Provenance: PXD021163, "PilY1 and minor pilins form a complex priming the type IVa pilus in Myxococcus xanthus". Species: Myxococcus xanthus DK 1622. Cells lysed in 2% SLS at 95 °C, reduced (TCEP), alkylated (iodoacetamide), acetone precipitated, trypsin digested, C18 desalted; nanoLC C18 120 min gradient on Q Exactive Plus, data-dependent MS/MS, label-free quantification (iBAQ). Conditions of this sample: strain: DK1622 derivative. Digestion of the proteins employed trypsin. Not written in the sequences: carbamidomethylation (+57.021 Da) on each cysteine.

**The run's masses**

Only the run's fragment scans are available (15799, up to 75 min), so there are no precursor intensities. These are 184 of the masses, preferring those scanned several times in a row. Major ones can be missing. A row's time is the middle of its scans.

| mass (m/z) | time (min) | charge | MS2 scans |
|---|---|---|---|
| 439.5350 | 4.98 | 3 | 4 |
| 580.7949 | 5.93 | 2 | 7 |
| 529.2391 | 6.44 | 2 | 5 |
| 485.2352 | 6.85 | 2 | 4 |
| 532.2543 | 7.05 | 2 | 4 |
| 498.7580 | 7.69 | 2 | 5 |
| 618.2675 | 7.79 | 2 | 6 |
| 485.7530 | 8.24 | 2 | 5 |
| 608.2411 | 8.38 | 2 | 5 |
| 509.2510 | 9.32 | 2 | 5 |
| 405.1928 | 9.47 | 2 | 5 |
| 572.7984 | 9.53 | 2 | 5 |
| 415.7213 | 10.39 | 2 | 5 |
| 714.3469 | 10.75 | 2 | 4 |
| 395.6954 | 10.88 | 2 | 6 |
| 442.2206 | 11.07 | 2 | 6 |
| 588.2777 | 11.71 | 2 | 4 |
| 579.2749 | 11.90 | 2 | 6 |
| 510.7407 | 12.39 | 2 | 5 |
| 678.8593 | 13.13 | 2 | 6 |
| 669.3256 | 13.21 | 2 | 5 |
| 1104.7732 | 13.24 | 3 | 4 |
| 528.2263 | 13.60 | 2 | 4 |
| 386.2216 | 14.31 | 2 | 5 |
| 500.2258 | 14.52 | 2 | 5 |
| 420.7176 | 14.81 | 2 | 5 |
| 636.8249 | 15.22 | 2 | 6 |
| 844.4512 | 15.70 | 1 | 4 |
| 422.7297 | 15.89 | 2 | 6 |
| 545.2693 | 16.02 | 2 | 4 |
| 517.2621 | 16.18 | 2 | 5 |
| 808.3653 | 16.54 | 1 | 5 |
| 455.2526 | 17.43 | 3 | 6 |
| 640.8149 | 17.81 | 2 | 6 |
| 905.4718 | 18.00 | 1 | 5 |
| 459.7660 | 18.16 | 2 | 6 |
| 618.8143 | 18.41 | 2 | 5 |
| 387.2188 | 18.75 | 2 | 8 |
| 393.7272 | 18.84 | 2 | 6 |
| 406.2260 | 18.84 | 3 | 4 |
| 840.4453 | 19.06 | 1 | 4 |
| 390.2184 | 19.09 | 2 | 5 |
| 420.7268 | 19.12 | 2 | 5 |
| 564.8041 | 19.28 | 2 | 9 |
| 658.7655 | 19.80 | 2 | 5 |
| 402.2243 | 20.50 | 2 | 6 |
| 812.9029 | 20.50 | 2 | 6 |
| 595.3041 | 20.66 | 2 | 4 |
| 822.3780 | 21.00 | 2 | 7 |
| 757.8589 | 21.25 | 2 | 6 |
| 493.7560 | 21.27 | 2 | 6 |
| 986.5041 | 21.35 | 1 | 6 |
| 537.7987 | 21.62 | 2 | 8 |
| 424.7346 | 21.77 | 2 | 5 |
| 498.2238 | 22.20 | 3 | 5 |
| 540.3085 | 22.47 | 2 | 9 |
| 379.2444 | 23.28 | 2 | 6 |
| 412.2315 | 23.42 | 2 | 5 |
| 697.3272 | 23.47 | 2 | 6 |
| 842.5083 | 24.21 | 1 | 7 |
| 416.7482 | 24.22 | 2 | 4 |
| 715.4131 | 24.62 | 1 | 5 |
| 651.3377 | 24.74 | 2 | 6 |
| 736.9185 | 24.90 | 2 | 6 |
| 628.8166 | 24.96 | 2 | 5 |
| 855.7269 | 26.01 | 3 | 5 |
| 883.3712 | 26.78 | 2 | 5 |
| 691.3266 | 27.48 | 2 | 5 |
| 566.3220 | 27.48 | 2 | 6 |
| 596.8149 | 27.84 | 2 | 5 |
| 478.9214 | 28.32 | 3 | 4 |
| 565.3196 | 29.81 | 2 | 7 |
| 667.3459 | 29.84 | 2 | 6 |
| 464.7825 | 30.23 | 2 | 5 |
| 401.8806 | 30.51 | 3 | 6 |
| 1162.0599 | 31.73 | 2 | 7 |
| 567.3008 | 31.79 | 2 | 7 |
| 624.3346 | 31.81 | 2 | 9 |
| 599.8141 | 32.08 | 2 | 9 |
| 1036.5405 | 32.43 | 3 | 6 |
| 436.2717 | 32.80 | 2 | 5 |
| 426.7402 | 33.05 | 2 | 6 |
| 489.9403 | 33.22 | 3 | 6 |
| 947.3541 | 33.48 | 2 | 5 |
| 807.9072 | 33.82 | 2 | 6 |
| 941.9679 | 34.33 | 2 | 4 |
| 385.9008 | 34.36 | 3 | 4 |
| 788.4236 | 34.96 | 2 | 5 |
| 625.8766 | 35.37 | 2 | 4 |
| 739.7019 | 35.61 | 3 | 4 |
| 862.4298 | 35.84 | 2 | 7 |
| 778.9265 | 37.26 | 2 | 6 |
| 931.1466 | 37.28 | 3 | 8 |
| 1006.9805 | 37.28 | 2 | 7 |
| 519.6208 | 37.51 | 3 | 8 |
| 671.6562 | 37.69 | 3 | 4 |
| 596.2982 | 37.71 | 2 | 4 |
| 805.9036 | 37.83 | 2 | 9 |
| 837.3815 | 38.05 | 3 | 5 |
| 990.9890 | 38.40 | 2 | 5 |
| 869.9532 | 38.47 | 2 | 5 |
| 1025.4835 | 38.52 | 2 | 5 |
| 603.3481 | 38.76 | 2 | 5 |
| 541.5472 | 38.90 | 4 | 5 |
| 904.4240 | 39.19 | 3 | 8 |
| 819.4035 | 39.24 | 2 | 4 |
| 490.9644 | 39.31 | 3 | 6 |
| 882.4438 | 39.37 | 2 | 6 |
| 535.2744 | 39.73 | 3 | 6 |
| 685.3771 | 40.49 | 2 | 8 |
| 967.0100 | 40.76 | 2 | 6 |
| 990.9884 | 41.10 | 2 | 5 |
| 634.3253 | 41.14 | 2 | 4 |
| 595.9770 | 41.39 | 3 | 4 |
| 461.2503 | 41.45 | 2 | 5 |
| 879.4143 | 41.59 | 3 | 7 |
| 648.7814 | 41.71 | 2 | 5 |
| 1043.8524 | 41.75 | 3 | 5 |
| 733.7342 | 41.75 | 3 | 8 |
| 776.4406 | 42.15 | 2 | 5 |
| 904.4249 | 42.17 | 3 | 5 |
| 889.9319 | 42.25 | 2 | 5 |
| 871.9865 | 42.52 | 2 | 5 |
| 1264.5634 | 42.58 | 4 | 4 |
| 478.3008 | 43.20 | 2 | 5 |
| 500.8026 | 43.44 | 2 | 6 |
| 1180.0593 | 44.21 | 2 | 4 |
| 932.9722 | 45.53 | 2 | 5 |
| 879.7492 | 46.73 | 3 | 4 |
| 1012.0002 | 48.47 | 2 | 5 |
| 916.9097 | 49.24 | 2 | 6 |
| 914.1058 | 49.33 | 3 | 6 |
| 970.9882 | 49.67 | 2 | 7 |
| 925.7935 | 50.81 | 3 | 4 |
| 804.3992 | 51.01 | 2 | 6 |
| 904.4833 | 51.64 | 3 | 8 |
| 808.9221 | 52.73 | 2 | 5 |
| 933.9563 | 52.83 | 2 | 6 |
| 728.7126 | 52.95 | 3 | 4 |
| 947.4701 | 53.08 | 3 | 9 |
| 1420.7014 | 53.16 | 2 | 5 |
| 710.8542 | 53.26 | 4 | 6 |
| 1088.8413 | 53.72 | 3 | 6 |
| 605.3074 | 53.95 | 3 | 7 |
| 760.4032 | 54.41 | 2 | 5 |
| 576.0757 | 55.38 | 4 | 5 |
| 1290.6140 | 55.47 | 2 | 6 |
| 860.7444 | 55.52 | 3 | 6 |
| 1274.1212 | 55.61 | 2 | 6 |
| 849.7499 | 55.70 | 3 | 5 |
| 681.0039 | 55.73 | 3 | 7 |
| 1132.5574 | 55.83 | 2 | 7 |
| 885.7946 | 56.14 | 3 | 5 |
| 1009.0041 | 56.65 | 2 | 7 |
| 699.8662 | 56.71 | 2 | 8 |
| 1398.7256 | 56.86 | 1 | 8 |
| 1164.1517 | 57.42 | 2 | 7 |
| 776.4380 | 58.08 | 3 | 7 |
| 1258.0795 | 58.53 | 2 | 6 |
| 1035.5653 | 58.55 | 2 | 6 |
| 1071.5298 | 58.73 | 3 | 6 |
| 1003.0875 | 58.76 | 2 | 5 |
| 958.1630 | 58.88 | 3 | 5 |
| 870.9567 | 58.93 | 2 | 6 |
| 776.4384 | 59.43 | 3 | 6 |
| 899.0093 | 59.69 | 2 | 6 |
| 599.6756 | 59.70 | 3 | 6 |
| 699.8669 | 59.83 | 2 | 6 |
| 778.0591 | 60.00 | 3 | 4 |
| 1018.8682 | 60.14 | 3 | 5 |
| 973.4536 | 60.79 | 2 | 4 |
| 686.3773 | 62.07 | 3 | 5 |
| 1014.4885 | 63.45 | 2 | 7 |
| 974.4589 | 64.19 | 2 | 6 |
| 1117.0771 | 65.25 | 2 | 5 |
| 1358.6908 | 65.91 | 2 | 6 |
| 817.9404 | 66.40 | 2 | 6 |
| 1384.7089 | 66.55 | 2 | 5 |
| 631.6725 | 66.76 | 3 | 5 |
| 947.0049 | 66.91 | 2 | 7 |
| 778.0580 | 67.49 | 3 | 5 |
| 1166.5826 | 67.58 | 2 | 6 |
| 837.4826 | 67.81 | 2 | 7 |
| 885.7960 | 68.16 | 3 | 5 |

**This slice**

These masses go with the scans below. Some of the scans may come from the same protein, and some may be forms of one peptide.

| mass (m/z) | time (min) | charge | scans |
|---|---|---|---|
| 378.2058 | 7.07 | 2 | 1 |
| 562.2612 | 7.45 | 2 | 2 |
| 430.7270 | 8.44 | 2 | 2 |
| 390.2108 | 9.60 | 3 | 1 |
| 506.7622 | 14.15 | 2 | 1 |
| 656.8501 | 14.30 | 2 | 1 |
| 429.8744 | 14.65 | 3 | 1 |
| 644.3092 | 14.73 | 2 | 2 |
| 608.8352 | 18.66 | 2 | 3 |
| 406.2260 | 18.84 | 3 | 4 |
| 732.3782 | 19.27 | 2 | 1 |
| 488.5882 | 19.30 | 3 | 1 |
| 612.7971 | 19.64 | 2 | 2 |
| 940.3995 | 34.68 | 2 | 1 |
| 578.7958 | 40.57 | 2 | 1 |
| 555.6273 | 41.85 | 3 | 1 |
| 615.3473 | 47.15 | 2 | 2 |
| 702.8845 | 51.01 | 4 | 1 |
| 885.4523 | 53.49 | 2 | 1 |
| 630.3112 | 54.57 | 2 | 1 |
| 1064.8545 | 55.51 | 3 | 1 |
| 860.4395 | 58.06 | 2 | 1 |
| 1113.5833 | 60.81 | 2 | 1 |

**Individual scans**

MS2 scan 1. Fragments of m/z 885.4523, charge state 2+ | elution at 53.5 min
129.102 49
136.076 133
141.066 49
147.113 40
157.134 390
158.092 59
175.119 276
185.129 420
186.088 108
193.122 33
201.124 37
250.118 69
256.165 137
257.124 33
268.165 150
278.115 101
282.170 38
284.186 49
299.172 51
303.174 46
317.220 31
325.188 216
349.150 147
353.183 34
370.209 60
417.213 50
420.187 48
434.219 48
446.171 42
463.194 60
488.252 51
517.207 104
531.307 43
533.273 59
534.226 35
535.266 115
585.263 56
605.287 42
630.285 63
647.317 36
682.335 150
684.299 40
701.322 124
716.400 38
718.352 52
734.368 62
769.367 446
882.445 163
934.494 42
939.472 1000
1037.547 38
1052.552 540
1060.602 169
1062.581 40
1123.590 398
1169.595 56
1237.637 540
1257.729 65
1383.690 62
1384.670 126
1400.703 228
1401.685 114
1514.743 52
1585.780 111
Proposed peptide: AIANYNALGLSFTMQR (confident)
Assigned peaks: 136.08 imm Y, 157.13 a2, 158.09 y1-NH3, 175.12 y1, 185.13 b2, 186.09 int(AN), 201.12 int(LS), 250.12 int(NY-CO), 256.17 b3, 278.12 int(NY), 299.17 int(IAN), 303.17 y2, 349.15 int(ANY), 353.18 b4-NH3, 370.21 b4, 434.22 y3, 463.19 int(ANYN), 533.27 b5, 535.27 y4, 630.29 b6-NH3, 647.32 b6, 682.34 y5, 701.32 b7-NH3, 718.35 b7, 769.37 y6, 882.45 y7, 939.47 y8, 1052.55 y9, 1123.59 y10, 1237.64 y11, 1400.70 y12, 1514.74 y13, 1585.78 y14

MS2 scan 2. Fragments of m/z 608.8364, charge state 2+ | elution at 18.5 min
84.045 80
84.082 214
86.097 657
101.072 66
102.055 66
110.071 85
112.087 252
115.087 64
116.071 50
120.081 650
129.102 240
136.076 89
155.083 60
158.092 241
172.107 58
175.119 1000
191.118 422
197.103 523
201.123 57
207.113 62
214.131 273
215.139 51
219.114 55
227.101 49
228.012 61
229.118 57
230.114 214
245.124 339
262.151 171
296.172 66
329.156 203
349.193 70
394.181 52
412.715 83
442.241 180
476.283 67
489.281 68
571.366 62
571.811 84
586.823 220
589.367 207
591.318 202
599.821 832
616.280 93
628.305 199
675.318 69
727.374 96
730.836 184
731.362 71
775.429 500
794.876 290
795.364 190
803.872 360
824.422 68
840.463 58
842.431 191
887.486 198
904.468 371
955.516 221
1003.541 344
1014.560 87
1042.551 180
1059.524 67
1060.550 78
Proposed peptide: GRVEGELTLSR (confident)
Assigned peaks: 84.05 imm E-H2O, 86.10 imm L/I, 102.06 imm E, 112.09 imm R-NH3, 158.09 y1-NH3, 175.12 y1, 197.10 b2-NH3, 201.12 int(LS), 214.13 b2, 215.14 int(LT), 229.12 int(VE), 245.12 y2-NH3, 262.15 y2, 296.17 b3-NH3, 412.72 b8-H2O++, 442.24 b4, 476.28 y4, 571.81 y10-NH3++, 589.37 y5, 628.31 b6, 775.43 y7, 824.42 b8-H2O, 842.43 b8, 904.47 y8, 955.52 b9, 1003.54 y9, 1014.56 a10, 1042.55 b10

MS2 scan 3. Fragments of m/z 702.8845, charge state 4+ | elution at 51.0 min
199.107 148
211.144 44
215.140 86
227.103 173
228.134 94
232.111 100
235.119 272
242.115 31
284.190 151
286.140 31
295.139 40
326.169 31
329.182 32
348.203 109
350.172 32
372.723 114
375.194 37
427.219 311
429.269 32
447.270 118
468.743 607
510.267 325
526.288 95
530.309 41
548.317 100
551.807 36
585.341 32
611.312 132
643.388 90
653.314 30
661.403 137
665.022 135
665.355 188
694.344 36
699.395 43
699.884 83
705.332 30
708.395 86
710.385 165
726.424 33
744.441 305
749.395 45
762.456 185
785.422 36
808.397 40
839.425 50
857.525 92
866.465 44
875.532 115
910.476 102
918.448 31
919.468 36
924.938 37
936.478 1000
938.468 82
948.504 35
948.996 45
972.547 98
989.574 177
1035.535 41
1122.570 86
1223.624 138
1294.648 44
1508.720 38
Proposed peptide: PHIVTLTLNPTIDVATSVPEVTPEHK (confident)
Assigned peaks: 199.11 int(PT), 215.14 int(TL), 227.10 int(PE), 228.13 int(LN), 235.12 b2, 286.14 int(DVA), 326.17 int(VPE), 329.18 int(TLN), 348.20 b3, 372.72 b7-H2O++, 427.22 int(PTID), 429.27 int(TLTL), 447.27 b4, 468.74 y8++, 510.27 y4, 526.29 int(PTIDV), 530.31 b5-H2O, 548.32 b5, 585.34 b11-H2O++, 611.31 y5, 643.39 b6-H2O, 653.31 int(PEVTPE), 661.40 b6, 699.40 b13-H2O++, 699.88 b13-NH3++, 708.40 b13++, 710.39 y6, 744.44 b7-H2O, 762.46 b7, 839.43 y7, 857.53 b8-H2O, 875.53 b8, 910.48 y17++, 936.48 y8, 972.55 b9-NH3, 989.57 b9, 1035.54 y9, 1122.57 y10, 1223.62 y11, 1294.65 y12

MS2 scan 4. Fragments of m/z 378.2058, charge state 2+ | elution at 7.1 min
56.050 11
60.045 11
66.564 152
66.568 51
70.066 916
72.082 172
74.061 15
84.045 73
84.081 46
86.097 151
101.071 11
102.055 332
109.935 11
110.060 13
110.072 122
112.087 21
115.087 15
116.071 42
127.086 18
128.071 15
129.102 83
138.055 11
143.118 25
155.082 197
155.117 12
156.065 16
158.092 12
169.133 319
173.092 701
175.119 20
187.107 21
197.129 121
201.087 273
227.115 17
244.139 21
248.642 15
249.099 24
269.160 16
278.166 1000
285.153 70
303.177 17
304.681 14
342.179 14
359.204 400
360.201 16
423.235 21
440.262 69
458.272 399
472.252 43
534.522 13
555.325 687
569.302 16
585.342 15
Proposed peptide: AEPVSRP (probable)
Assigned peaks: 60.05 imm S, 70.07 imm P, 72.08 imm V, 84.05 imm E-H2O, 102.06 imm E, 112.09 imm R-NH3, 116.07 y1, 169.13 int(PV-CO), 173.09 a2, 187.11 int(VS), 197.13 int(PV), 201.09 b2, 244.14 int(SR), 269.16 y5-H2O++, 278.17 y5++, 342.18 y3-NH3, 359.20 y3, 440.26 y4-H2O, 458.27 y4, 555.33 y5

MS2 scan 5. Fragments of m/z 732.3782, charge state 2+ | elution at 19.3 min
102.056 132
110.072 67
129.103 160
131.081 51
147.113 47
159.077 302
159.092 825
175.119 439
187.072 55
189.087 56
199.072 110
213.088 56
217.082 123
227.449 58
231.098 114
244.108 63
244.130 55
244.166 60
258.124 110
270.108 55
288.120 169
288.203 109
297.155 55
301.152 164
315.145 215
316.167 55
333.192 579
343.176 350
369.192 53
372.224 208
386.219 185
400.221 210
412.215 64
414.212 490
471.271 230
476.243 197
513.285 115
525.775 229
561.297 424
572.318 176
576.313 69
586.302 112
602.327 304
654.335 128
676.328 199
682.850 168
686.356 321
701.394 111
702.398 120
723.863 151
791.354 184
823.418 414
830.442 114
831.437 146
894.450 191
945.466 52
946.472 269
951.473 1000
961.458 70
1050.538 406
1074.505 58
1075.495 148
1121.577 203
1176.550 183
Proposed peptide: VGWAVGAHNTPQAR (confident)
Assigned peaks: 110.07 imm H, 129.10 a2, 159.09 imm W, 175.12 y1, 244.11 int(GW), 258.12 int(WA), 297.16 int(PQA), 315.15 int(GWA), 343.18 b3, 386.22 a4, 412.22 y7++, 414.21 b4, 471.27 y4, 476.24 y9++, 513.29 b5, 525.78 y10++, 561.30 y11++, 572.32 y5, 654.34 y12++, 682.85 y13++, 686.36 y6, 723.86 precursor-NH3++, 823.42 y7, 894.45 y8, 951.47 y9, 1050.54 y10, 1121.58 y11
Further peaks fit a co-eluting peptide: TGETEDEVGQELR, 2+, precursor 731.83. Ions: 159.08 b2, 288.12 b3, 288.20 y2, 602.33 y5, 701.39 y6, 830.44 y7, 945.47 y8, 1074.51 y9

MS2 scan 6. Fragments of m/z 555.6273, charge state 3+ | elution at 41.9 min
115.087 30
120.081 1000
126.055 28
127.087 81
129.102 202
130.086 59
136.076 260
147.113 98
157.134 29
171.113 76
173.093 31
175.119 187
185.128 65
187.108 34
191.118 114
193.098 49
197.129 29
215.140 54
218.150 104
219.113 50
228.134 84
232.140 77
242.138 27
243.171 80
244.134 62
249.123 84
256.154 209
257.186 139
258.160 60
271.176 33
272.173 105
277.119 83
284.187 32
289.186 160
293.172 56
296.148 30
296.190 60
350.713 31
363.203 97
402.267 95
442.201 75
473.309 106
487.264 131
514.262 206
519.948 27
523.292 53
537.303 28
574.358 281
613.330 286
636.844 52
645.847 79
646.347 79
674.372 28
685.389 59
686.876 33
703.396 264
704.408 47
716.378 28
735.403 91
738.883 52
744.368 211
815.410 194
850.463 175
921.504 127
Proposed peptide: KAAQDVMAFETALAAK (confident)
Assigned peaks: 120.08 imm F, 127.09 b3-H2O++, 129.10 y1-H2O, 130.09 y1-NH3, 147.11 y1, 157.13 int(AL-CO), 173.09 int(TA), 185.13 int(AL), 191.12 b4-H2O++, 218.15 y2, 219.11 int(AF), 249.12 b5-NH3++, 271.18 b3, 277.12 int(FE), 289.19 y3, 402.27 y4, 473.31 y5, 514.26 b5, 574.36 y6, 613.33 b6, 685.39 y7-H2O, 703.40 y7, 716.38 a7, 744.37 b7, 815.41 b8, 850.46 y8, 921.50 y9

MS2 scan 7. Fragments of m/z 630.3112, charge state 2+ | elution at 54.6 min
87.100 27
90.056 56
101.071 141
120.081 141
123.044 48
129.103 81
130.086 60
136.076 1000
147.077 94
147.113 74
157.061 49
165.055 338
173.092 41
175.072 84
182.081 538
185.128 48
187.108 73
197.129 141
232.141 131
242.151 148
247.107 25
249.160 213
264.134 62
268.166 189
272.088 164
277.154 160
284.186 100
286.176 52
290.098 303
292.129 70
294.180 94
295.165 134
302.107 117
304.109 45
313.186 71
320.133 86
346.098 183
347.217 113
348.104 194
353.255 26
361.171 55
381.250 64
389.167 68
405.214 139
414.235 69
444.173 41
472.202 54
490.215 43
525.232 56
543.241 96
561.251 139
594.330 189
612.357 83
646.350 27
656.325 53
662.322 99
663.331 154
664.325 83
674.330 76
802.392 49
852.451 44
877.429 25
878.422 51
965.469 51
Proposed peptide: SSDVTALQYLY (confident)
Assigned peaks: 101.07 imm Q, 136.08 imm Y, 147.08 a2, 157.06 b2-H2O, 175.07 b2, 182.08 y1, 268.17 int(TAL-H2O), 272.09 b3-H2O, 277.15 y2-H2O, 286.18 int(TAL), 290.10 b3, 295.17 y2, 313.19 int(ALQ), 361.17 a4, 389.17 b4, 405.21 int(LQY), 414.24 int(TALQ), 472.20 b5-H2O, 490.22 b5, 543.24 b6-H2O, 561.25 b6, 656.33 b7-H2O, 674.33 b7, 802.39 b8

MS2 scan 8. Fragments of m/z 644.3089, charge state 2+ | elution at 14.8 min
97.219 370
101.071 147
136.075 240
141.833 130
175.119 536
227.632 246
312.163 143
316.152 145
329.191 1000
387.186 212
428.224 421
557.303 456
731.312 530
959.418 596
Proposed peptide: GRVDMGDVEPGR (probable)
Assigned peaks: 175.12 y1, 312.16 y3-NH3, 329.19 y3, 428.22 b4, 557.30 y5, 731.31 b7, 959.42 b9

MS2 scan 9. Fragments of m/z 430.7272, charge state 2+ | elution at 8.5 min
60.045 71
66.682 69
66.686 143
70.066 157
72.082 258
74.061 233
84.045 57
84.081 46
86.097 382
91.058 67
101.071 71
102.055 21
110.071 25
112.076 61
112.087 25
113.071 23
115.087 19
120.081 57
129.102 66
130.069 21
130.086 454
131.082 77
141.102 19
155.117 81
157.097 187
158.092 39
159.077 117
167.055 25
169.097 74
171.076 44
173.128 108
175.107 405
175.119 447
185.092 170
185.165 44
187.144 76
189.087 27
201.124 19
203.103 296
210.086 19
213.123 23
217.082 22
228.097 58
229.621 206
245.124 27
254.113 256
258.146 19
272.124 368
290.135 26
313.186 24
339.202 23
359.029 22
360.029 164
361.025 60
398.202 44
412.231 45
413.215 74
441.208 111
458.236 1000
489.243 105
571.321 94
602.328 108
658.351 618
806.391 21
Proposed peptide: TTSIPADR (confident)
Assigned peaks: 60.05 imm S, 70.07 imm P, 74.06 a1, 86.10 imm L/I, 112.09 imm R-NH3, 141.10 int(PA-CO), 158.09 y1-NH3, 169.10 int(PA), 171.08 int(TS-H2O), 173.13 int(SI-CO), 175.11 a2, 175.12 y1, 185.09 b2-H2O, 189.09 int(TS), 201.12 int(SI), 203.10 b2, 229.62 y4++, 272.12 b3-H2O, 290.14 b3, 441.21 y4-NH3, 458.24 y4, 571.32 y5, 658.35 y6

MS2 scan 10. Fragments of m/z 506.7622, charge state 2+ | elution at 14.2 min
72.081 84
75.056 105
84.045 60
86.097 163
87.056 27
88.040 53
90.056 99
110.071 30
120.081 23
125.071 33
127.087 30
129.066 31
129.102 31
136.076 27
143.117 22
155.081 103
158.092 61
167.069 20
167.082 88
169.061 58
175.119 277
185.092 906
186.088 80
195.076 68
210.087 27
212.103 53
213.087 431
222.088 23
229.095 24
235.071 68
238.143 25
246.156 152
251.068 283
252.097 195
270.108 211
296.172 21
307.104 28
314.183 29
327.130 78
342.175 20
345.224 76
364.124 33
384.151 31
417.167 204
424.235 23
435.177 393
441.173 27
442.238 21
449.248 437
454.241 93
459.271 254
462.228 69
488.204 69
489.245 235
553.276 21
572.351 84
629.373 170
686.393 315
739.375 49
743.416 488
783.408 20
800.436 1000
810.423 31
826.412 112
Proposed peptide: DPGGGGINVAR (confident)
Assigned peaks: 72.08 imm V, 86.10 imm L/I, 87.06 imm N, 88.04 a1, 127.09 int(PG-CO), 155.08 int(PG), 158.09 y1-NH3, 175.12 y1, 185.09 a2, 195.08 b2-H2O, 212.10 int(PGG), 213.09 b2, 229.10 int(GGGG), 246.16 y2, 252.10 b3-H2O, 270.11 b3, 327.13 b4, 342.18 int(GGIN), 345.22 y3, 384.15 b5, 441.17 b6, 442.24 y4-NH3, 449.25 y10++, 459.27 y4, 572.35 y5, 629.37 y6, 686.39 y7, 743.42 y8, 783.41 y9-NH3, 800.44 y9

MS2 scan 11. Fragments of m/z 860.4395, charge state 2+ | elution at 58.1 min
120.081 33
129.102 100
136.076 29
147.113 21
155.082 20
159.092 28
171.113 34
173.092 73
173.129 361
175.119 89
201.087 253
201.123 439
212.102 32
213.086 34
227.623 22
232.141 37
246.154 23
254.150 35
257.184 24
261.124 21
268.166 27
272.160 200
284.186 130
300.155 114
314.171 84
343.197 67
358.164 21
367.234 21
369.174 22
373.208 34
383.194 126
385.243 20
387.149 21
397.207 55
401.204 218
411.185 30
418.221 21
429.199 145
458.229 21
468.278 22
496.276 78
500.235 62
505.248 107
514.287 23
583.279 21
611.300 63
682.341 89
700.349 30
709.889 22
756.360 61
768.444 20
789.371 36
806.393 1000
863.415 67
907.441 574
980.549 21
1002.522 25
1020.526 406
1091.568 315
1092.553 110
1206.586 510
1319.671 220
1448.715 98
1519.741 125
Proposed peptide: TVAELDALTPGFSWGR (confident)
Assigned peaks: 120.08 imm F, 155.08 int(PG), 159.09 imm W, 171.11 int(VA), 173.09 int(AE-CO), 173.13 a2, 175.12 y1, 201.09 int(AE), 201.12 b2, 232.14 y2, 254.15 b3-H2O, 272.16 b3, 300.16 int(VAE), 314.17 int(AEL), 373.21 a4, 383.19 b4-H2O, 401.20 b4, 418.22 y3, 429.20 int(AELD), 496.28 b5-H2O, 505.25 y4, 514.29 b5, 611.30 b6-H2O, 682.34 b7-H2O, 700.35 b7, 789.37 y7-NH3, 806.39 y7, 907.44 y8, 1002.52 y9-H2O, 1020.53 y9, 1091.57 y10, 1206.59 y11, 1319.67 y12, 1448.72 y13, 1519.74 y14

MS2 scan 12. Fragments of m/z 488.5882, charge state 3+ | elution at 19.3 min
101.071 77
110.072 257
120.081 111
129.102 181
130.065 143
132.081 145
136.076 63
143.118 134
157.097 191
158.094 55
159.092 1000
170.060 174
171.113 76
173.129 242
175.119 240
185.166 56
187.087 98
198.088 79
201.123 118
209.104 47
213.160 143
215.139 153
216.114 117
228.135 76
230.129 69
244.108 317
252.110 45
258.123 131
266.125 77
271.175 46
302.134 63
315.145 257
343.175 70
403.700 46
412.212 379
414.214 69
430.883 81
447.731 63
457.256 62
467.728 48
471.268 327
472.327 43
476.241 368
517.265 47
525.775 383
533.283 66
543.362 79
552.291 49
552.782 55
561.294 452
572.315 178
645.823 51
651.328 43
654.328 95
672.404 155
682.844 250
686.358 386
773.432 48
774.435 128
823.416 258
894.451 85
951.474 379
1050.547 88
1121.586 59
The same neutral mass as scan 5, in a different charge state and at about the same time. The peaks in common include scan 5's y9, y9++, y10, y10++, y11, y11++, y12++ and y13++.
Proposed peptide: VGWAVGAHNTPQAR (confident)
Assigned peaks: 101.07 imm Q, 110.07 imm H, 129.10 a2, 143.12 int(AV-CO), 157.10 b2, 158.09 y1-NH3, 159.09 imm W, 171.11 int(AV), 175.12 y1, 209.10 int(AH), 216.11 int(GW-CO), 228.14 int(AVG), 230.13 int(WA-CO), 244.11 int(GW), 252.11 int(HN), 258.12 int(WA), 266.13 int(GAH), 315.15 int(GWA), 343.18 b3, 403.70 y7-NH3++, 412.21 y7++, 414.21 b4, 447.73 y8++, 467.73 y9-NH3++, 471.27 y4, 476.24 y9++, 517.27 y10-NH3++, 525.78 y10++, 552.29 b6-H2O, 552.78 y11-NH3++, 561.29 y11++, 572.32 y5, 645.82 y12-NH3++, 654.33 y12++, 682.84 y13++, 686.36 y6, 823.42 y7, 894.45 y8, 951.47 y9, 1050.55 y10, 1121.59 y11

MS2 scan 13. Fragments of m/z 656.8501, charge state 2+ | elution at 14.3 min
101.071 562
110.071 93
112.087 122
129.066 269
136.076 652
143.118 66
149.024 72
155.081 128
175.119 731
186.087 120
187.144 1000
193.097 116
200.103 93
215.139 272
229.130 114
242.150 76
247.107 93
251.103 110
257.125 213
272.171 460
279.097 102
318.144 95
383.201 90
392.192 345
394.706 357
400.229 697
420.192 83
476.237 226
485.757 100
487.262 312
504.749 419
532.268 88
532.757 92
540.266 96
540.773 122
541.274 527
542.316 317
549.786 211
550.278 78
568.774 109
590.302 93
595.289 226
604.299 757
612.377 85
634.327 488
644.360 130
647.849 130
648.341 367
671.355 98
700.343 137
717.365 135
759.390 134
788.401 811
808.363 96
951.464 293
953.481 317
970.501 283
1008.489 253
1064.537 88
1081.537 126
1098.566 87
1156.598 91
Proposed peptide: TLQGLEENRPR (confident)
Assigned peaks: 101.07 imm Q, 112.09 imm R-NH3, 175.12 y1, 187.14 a2, 215.14 b2, 272.17 y2, 392.19 y6-NH3++, 485.76 y8++, 541.27 y9-NH3++, 542.32 y4, 549.79 y9++, 647.85 precursor-H2O++, 648.34 precursor-NH3++, 671.36 y5, 953.48 y8-NH3, 970.50 y8, 1081.54 y9-NH3, 1098.57 y9

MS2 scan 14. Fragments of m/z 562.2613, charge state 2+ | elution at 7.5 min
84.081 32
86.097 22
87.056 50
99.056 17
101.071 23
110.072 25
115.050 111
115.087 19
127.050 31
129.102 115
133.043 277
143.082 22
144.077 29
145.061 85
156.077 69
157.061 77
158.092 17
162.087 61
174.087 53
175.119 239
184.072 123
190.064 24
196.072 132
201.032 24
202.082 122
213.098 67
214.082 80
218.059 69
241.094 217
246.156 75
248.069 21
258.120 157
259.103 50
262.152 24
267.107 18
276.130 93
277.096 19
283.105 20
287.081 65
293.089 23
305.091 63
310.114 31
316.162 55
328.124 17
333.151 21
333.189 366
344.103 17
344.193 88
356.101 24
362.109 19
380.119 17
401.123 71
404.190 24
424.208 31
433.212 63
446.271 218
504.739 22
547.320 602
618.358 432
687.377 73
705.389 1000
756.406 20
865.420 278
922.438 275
Proposed peptide: GGSGCSATISAR (confident)
Assigned peaks: 86.10 imm L/I, 87.06 a2, 115.05 b2, 127.05 int(GS-H2O), 133.04 imm C(cam), 145.06 int(GS), 158.09 y1-NH3, 174.09 a3, 175.12 y1, 184.07 b3-H2O, 190.06 int(GC-CO), 202.08 b3, 218.06 int(GC), 241.09 b4-H2O, 246.16 y2, 248.07 int(CS), 259.10 b4, 287.08 int(SGC-H2O), 305.09 int(SGC), 316.16 y3-NH3, 333.19 y3, 344.19 y7-H2O++, 401.12 b5-H2O, 424.21 y8-H2O++, 433.21 y8++, 446.27 y4, 547.32 y5, 618.36 y6, 687.38 y7-H2O, 705.39 y7, 865.42 y8, 922.44 y9

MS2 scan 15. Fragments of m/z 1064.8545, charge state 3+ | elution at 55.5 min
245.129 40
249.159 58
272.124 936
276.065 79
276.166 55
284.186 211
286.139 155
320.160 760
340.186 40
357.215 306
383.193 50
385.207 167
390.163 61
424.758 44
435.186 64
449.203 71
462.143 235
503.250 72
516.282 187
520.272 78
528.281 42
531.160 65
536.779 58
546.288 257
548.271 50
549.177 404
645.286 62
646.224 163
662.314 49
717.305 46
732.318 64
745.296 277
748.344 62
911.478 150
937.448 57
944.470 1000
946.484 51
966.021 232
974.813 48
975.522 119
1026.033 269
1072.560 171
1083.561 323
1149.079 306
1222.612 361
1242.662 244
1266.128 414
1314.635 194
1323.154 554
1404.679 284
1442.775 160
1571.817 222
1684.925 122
Proposed peptide: VGDLYNSFMDTQHIESLGLKPVSDELER (confident)
Assigned peaks: 272.12 b3, 286.14 int(GDL), 357.22 a4, 385.21 b4, 449.20 int(GDLY), 520.27 a5, 528.28 y4-H2O, 536.78 y9++, 546.29 y4, 548.27 b5, 645.29 b6-NH3, 662.31 b6, 732.32 b7-NH3, 748.34 y6, 911.48 y16++, 944.47 y8, 975.52 y17++, 1026.03 y18++, 1072.56 y9, 1083.56 y19++, 1149.08 y20++, 1222.61 y21++, 1242.66 y11, 1266.13 y22++, 1314.64 y23-NH3++, 1323.15 y23++, 1404.68 y24++, 1442.78 y13, 1571.82 y14, 1684.93 y15

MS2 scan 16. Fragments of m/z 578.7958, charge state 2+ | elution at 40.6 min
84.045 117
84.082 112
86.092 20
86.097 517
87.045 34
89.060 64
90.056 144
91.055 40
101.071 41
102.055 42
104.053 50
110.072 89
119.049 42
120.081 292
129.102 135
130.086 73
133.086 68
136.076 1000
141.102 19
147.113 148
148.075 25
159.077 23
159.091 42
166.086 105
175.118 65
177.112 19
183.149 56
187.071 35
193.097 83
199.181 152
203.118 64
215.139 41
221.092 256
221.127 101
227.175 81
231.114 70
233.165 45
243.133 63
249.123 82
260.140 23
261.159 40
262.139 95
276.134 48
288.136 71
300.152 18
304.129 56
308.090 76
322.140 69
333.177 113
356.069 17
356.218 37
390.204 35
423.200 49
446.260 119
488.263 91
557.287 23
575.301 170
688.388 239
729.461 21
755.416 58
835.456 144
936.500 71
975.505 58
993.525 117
Proposed peptide: YGTFIELADK (confident)
Assigned peaks: 84.05 imm E-H2O, 84.08 imm K-NH3, 86.10 imm L/I, 102.06 imm E, 120.08 imm F, 129.10 y1-H2O, 130.09 y1-NH3, 136.08 imm Y, 147.11 y1, 159.08 int(GT), 187.07 int(AD), 193.10 a2, 215.14 int(IE-CO), 221.09 b2, 221.13 int(TF-CO), 231.11 int(TF-H2O), 233.17 int(FI-CO), 243.13 int(IE), 249.12 int(TF), 261.16 int(FI), 262.14 y2, 304.13 b3-H2O, 322.14 b3, 333.18 y3, 356.22 int(IEL), 390.20 int(FIE), 446.26 y4, 488.26 y9-H2O++, 557.29 y5-H2O, 575.30 y5, 688.39 y6, 835.46 y7, 936.50 y8, 975.51 y9-H2O, 993.53 y9

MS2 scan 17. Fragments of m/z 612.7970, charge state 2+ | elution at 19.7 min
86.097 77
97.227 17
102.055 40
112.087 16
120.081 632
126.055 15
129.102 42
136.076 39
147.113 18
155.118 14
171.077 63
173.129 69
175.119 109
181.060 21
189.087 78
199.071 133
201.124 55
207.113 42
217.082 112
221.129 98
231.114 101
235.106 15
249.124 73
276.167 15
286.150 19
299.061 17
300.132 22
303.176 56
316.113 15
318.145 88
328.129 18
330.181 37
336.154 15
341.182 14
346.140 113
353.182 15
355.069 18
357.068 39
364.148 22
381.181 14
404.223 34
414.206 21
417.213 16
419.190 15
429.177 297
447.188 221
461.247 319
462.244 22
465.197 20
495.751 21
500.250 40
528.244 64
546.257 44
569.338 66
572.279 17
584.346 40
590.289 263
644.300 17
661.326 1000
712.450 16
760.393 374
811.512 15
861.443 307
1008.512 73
Proposed peptide: ESFTVAEGTGAR (confident)
Assigned peaks: 102.06 a1, 112.09 imm R-NH3, 120.08 imm F, 173.13 int(TV-CO), 175.12 y1, 189.09 a2, 199.07 b2-H2O, 201.12 int(TV), 207.11 int(SF-CO), 217.08 b2, 221.13 int(FT-CO), 231.11 int(FT-H2O), 235.11 int(SF), 249.12 int(FT), 286.15 y3-NH3, 303.18 y3, 336.15 a3, 346.14 b3-H2O, 364.15 b3, 404.22 y4, 447.19 b4-H2O, 461.25 y5, 465.20 b4, 495.75 y10-H2O++, 546.26 b5-H2O, 572.28 y6-H2O, 590.29 y6, 644.30 y7-NH3, 661.33 y7, 760.39 y8, 861.44 y9, 1008.51 y10

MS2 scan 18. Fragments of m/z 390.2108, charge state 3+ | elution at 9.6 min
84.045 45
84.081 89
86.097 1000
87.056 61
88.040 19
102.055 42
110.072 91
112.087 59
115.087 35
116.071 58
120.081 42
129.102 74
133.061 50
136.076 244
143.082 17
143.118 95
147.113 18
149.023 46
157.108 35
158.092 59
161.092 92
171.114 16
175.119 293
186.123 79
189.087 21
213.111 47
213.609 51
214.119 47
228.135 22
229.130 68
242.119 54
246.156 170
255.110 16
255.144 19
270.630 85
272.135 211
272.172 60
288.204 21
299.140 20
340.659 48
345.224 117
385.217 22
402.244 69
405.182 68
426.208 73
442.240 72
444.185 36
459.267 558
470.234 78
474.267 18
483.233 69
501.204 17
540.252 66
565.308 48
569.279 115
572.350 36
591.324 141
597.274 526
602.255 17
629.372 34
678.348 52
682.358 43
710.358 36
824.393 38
Relative to scan 10, this peptide measures about 156.10 Da heavier. Recurring here: that scan's y1, y2, y3, y4, y5 and y6. Shifted by that mass: that scan's b3 to 426.21 (b4 here), b4 to 483.23 (b5 here), b5 to 540.25 (b6 here), b6 to 597.27 (b7 here).
Proposed peptide: RDPGGGGINVAR (confident)
Assigned peaks: 86.10 imm L/I, 87.06 imm N, 88.04 imm D, 112.09 imm R-NH3, 143.12 int(GI-CO), 157.11 y1-H2O, 158.09 y1-NH3, 171.11 int(GI), 175.12 y1, 186.12 int(NV-CO), 213.61 b4++, 214.12 int(NV), 228.14 int(IN), 229.13 y2-NH3, 242.12 b5++, 246.16 y2, 255.11 b2-NH3, 270.63 b6++, 272.14 b2, 299.14 b7++, 345.22 y3, 426.21 b4, 442.24 y4-NH3, 459.27 y4, 483.23 b5, 540.25 b6, 569.28 a7, 572.35 y5, 597.27 b7, 629.37 y6, 682.36 a8, 710.36 b8, 824.39 b9

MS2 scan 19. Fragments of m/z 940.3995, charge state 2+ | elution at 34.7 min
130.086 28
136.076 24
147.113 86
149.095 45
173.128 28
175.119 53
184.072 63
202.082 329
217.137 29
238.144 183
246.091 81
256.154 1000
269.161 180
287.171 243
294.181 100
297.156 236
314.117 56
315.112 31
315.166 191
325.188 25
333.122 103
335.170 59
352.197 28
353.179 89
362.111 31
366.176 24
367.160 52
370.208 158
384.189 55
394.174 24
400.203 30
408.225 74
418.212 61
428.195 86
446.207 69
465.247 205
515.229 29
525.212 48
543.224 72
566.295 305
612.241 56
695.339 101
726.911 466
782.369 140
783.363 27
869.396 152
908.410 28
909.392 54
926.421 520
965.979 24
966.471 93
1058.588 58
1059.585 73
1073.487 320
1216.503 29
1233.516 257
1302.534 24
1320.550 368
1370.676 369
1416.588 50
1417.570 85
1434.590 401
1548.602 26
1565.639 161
Proposed peptide: GGSLMNSCFGSSETGNFK (confident)
Assigned peaks: 130.09 y1-NH3, 147.11 y1, 184.07 b3-H2O, 202.08 b3, 246.09 int(MN), 287.17 a4, 294.18 y2, 297.16 b4-H2O, 315.11 int(MNS-H2O), 315.17 b4, 333.12 int(MNS), 362.11 int(NSC), 408.23 y3, 418.21 a5, 428.20 b5-H2O, 446.21 b5, 465.25 y4, 543.22 b6-NH3, 566.30 y5, 695.34 y6, 782.37 y7, 869.40 y8, 908.41 y9-H2O, 909.39 y9-NH3, 926.42 y9, 1073.49 y10, 1216.50 y11-NH3, 1233.52 y11, 1302.53 y12-H2O, 1320.55 y12, 1416.59 y13-H2O, 1417.57 y13-NH3, 1434.59 y13, 1548.60 y14-NH3, 1565.64 y14

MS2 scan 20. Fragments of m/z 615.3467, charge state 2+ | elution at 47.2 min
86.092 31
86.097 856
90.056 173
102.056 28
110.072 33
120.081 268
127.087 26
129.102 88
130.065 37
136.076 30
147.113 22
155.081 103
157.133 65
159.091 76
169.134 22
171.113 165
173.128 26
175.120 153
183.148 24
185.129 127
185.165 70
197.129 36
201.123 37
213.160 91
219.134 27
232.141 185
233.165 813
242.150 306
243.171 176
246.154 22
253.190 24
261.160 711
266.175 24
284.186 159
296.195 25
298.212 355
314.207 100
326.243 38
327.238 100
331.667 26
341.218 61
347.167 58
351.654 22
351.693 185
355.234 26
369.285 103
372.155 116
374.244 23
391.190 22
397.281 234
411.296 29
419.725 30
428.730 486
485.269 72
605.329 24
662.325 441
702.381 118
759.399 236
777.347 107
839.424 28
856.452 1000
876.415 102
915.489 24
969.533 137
Proposed peptide: FILPGPTLSER (confident)
Assigned peaks: 86.10 imm L/I, 102.06 imm E, 120.08 imm F, 127.09 int(PG-CO), 155.08 int(PG), 173.13 int(LS-CO), 175.12 y1, 201.12 int(LS), 233.17 a2, 261.16 b2, 351.69 y6++, 374.24 b3, 391.19 y3, 419.73 y8-H2O++, 428.73 y8++, 485.27 y9++, 605.33 y5, 702.38 y6, 759.40 y7, 839.42 y8-NH3, 856.45 y8, 969.53 y9

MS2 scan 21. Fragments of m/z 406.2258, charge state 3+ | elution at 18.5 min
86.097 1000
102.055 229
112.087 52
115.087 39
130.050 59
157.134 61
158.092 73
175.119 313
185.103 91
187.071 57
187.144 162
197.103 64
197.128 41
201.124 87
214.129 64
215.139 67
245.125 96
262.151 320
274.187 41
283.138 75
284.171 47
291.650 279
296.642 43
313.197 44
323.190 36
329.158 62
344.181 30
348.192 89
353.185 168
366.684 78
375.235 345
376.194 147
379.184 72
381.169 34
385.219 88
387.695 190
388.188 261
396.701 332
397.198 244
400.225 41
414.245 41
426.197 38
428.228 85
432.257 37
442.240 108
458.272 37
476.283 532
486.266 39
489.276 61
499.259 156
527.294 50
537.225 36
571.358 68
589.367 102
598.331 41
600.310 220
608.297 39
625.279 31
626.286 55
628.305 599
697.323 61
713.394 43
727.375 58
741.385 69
Same neutral mass as scan 2, in a different charge state and at about the same time. Shared peaks include scan 2's b2, b4, b6, y1, y2, y4 and y5.
Proposed peptide: GRVEGELTLSR (confident)
Assigned peaks: 86.10 imm L/I, 102.06 imm E, 112.09 imm R-NH3, 158.09 y1-NH3, 175.12 y1, 187.07 int(EG), 187.14 int(LT-CO), 197.10 b2-NH3, 197.13 int(LT-H2O), 201.12 int(LS), 214.13 b2, 215.14 int(LT), 245.13 y2-NH3, 262.15 y2, 313.20 b3, 344.18 int(ELT), 375.24 y3, 385.22 int(RVE), 400.23 precursor-H2O+++, 414.25 a4, 442.24 b4, 458.27 y4-H2O, 476.28 y4, 499.26 b5, 571.36 y5-H2O, 589.37 y5, 600.31 a6, 628.31 b6, 713.39 a7, 741.39 b7

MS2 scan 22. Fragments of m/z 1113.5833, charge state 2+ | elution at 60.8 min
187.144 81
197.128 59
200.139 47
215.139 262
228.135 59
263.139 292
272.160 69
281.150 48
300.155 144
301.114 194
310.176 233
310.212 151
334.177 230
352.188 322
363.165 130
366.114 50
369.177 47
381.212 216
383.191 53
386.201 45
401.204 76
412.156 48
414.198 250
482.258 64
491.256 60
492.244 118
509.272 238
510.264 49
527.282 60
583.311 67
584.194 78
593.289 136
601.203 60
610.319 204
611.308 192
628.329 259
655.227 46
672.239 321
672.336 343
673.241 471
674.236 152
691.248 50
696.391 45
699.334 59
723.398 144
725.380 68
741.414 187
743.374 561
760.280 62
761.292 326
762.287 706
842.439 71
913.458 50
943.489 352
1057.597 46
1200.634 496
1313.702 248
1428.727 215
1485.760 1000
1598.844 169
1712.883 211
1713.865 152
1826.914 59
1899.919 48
Proposed peptide: LTLGENIGDLSGLTVAYQAYK (confident)
Assigned peaks: 187.14 a2, 197.13 b2-H2O, 200.14 int(NI-CO), 215.14 b2, 228.14 int(NI), 272.16 int(TLG), 300.16 int(LGE), 301.11 int(GEN), 310.18 y2, 310.21 b3-H2O, 334.18 int(VAY), 363.17 int(AYQ), 381.21 y3, 401.20 int(TLGE), 414.20 int(LGEN), 492.24 y4-NH3, 509.27 y4, 610.32 b6-H2O, 611.31 b6-NH3, 628.33 b6, 672.34 y5, 723.40 b7-H2O, 741.41 b7, 743.37 y6, 842.44 y7, 913.46 b9, 943.49 y8, 1200.63 y11, 1313.70 y12, 1428.73 y13, 1485.76 y14, 1598.84 y15, 1712.88 y16

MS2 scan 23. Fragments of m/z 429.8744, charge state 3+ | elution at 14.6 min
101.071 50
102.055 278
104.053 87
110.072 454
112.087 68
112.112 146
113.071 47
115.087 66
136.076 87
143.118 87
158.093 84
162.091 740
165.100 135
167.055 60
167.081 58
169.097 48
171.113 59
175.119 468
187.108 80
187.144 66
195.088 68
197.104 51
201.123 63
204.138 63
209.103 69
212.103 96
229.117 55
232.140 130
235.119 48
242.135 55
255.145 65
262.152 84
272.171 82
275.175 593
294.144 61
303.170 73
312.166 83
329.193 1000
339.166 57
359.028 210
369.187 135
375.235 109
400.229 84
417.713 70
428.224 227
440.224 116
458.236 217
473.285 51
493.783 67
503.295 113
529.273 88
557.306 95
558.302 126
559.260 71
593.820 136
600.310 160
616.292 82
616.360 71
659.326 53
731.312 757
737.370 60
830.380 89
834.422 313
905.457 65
Same neutral mass as scan 8, at another charge and at about the same time. The peaks in common include that scan's b4, b7, y1, y3 and y5.
Proposed peptide: GRVDMGDVEPGR (confident)
Assigned peaks: 102.06 imm E, 104.05 imm M, 112.09 imm R-NH3, 158.09 y1-NH3, 165.10 y3++, 175.12 y1, 197.10 b2-NH3, 232.14 y2, 312.17 y3-NH3, 329.19 y3, 400.23 a4, 428.22 b4, 440.22 y4-H2O, 458.24 y4, 557.31 y5, 559.26 b5, 616.29 b6, 731.31 b7, 830.38 b8

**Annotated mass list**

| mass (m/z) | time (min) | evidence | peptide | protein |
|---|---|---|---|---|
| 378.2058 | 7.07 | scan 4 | AEPVSRP | pfkB |
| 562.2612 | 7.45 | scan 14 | GGSGCSATISAR | prtB |
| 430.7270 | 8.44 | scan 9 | TTSIPADR | Peptidase, M13 (Neprilysin) family (Q1D7L0) |
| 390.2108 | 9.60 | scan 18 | RDPGGGGINVAR | pfkB |
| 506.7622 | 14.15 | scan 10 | DPGGGGINVAR | pfkB |
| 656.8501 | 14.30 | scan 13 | TLQGLEENRPR | Peptidase, M13 (Neprilysin) family (Q1D7L0) |
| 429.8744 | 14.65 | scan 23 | GRVDMGDVEPGR | bacP |
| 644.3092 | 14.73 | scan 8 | GRVDMGDVEPGR | bacP |
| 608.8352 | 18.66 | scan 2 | GRVEGELTLSR | bacP |
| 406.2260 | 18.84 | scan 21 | GRVEGELTLSR | bacP |
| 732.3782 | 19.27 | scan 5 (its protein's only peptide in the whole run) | VGWAVGAHNTPQAR | Multidrug-efflux transporter (Q1CWT8) (rests on one peptide) |
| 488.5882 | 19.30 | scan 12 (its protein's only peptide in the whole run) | VGWAVGAHNTPQAR | Multidrug-efflux transporter (Q1CWT8) (rests on one peptide) |
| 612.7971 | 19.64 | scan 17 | ESFTVAEGTGAR | pfkB |
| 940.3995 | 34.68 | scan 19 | GGSLMNSCFGSSETGNFK | prtB |
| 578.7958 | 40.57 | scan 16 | YGTFIELADK | Peptidase, M13 (Neprilysin) family (Q1D7L0) |
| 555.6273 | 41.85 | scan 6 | KAAQDVMAFETALAAK | Peptidase, M13 (Neprilysin) family (Q1D7L0) |
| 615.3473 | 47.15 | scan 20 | FILPGPTLSER | pfkB |
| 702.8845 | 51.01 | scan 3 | PHIVTLTLNPTIDVATSVPEVTPEHK | pfkB |
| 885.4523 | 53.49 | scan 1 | AIANYNALGLSFTMQR | prtB |
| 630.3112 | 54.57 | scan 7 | SSDVTALQYLY | prtB |
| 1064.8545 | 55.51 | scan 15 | VGDLYNSFMDTQHIESLGLKPVSDELER | Peptidase, M13 (Neprilysin) family (Q1D7L0) |
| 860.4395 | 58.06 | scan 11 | TVAELDALTPGFSWGR | Peptidase, M13 (Neprilysin) family (Q1D7L0) |
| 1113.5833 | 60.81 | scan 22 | LTLGENIGDLSGLTVAYQAYK | Peptidase, M13 (Neprilysin) family (Q1D7L0) |

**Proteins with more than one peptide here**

- Scans 1, 7, 14 and 19: 4 peptides of Protease B (prtB, Q1D8L5). These scans cover residues 122-149 and 237-265 of its 265 residues.
- Scans 2, 8, 21 and 23: 2 peptides of Bactofilin BacP (bacP, Q1D3H2). These scans cover residues 38-48 and 110-121 of its 240 residues.
- Scans 3, 4, 10, 17, 18 and 20: 6 peptides of 6-phosphofructokinase (pfkB, Q1D9T1). These scans cover residues 2-27, 35-46, 91-102, 106-116 and 309-315 of its 315 residues.
- Scans 6, 9, 11, 13, 15, 16 and 22: 7 peptides of Peptidase, M13 (Neprilysin) family (MXAN_3160, Q1D7L0). These scans cover residues 84-91, 94-103, 130-157, 246-261, 279-294, 361-371 and 597-617 of its 703 residues.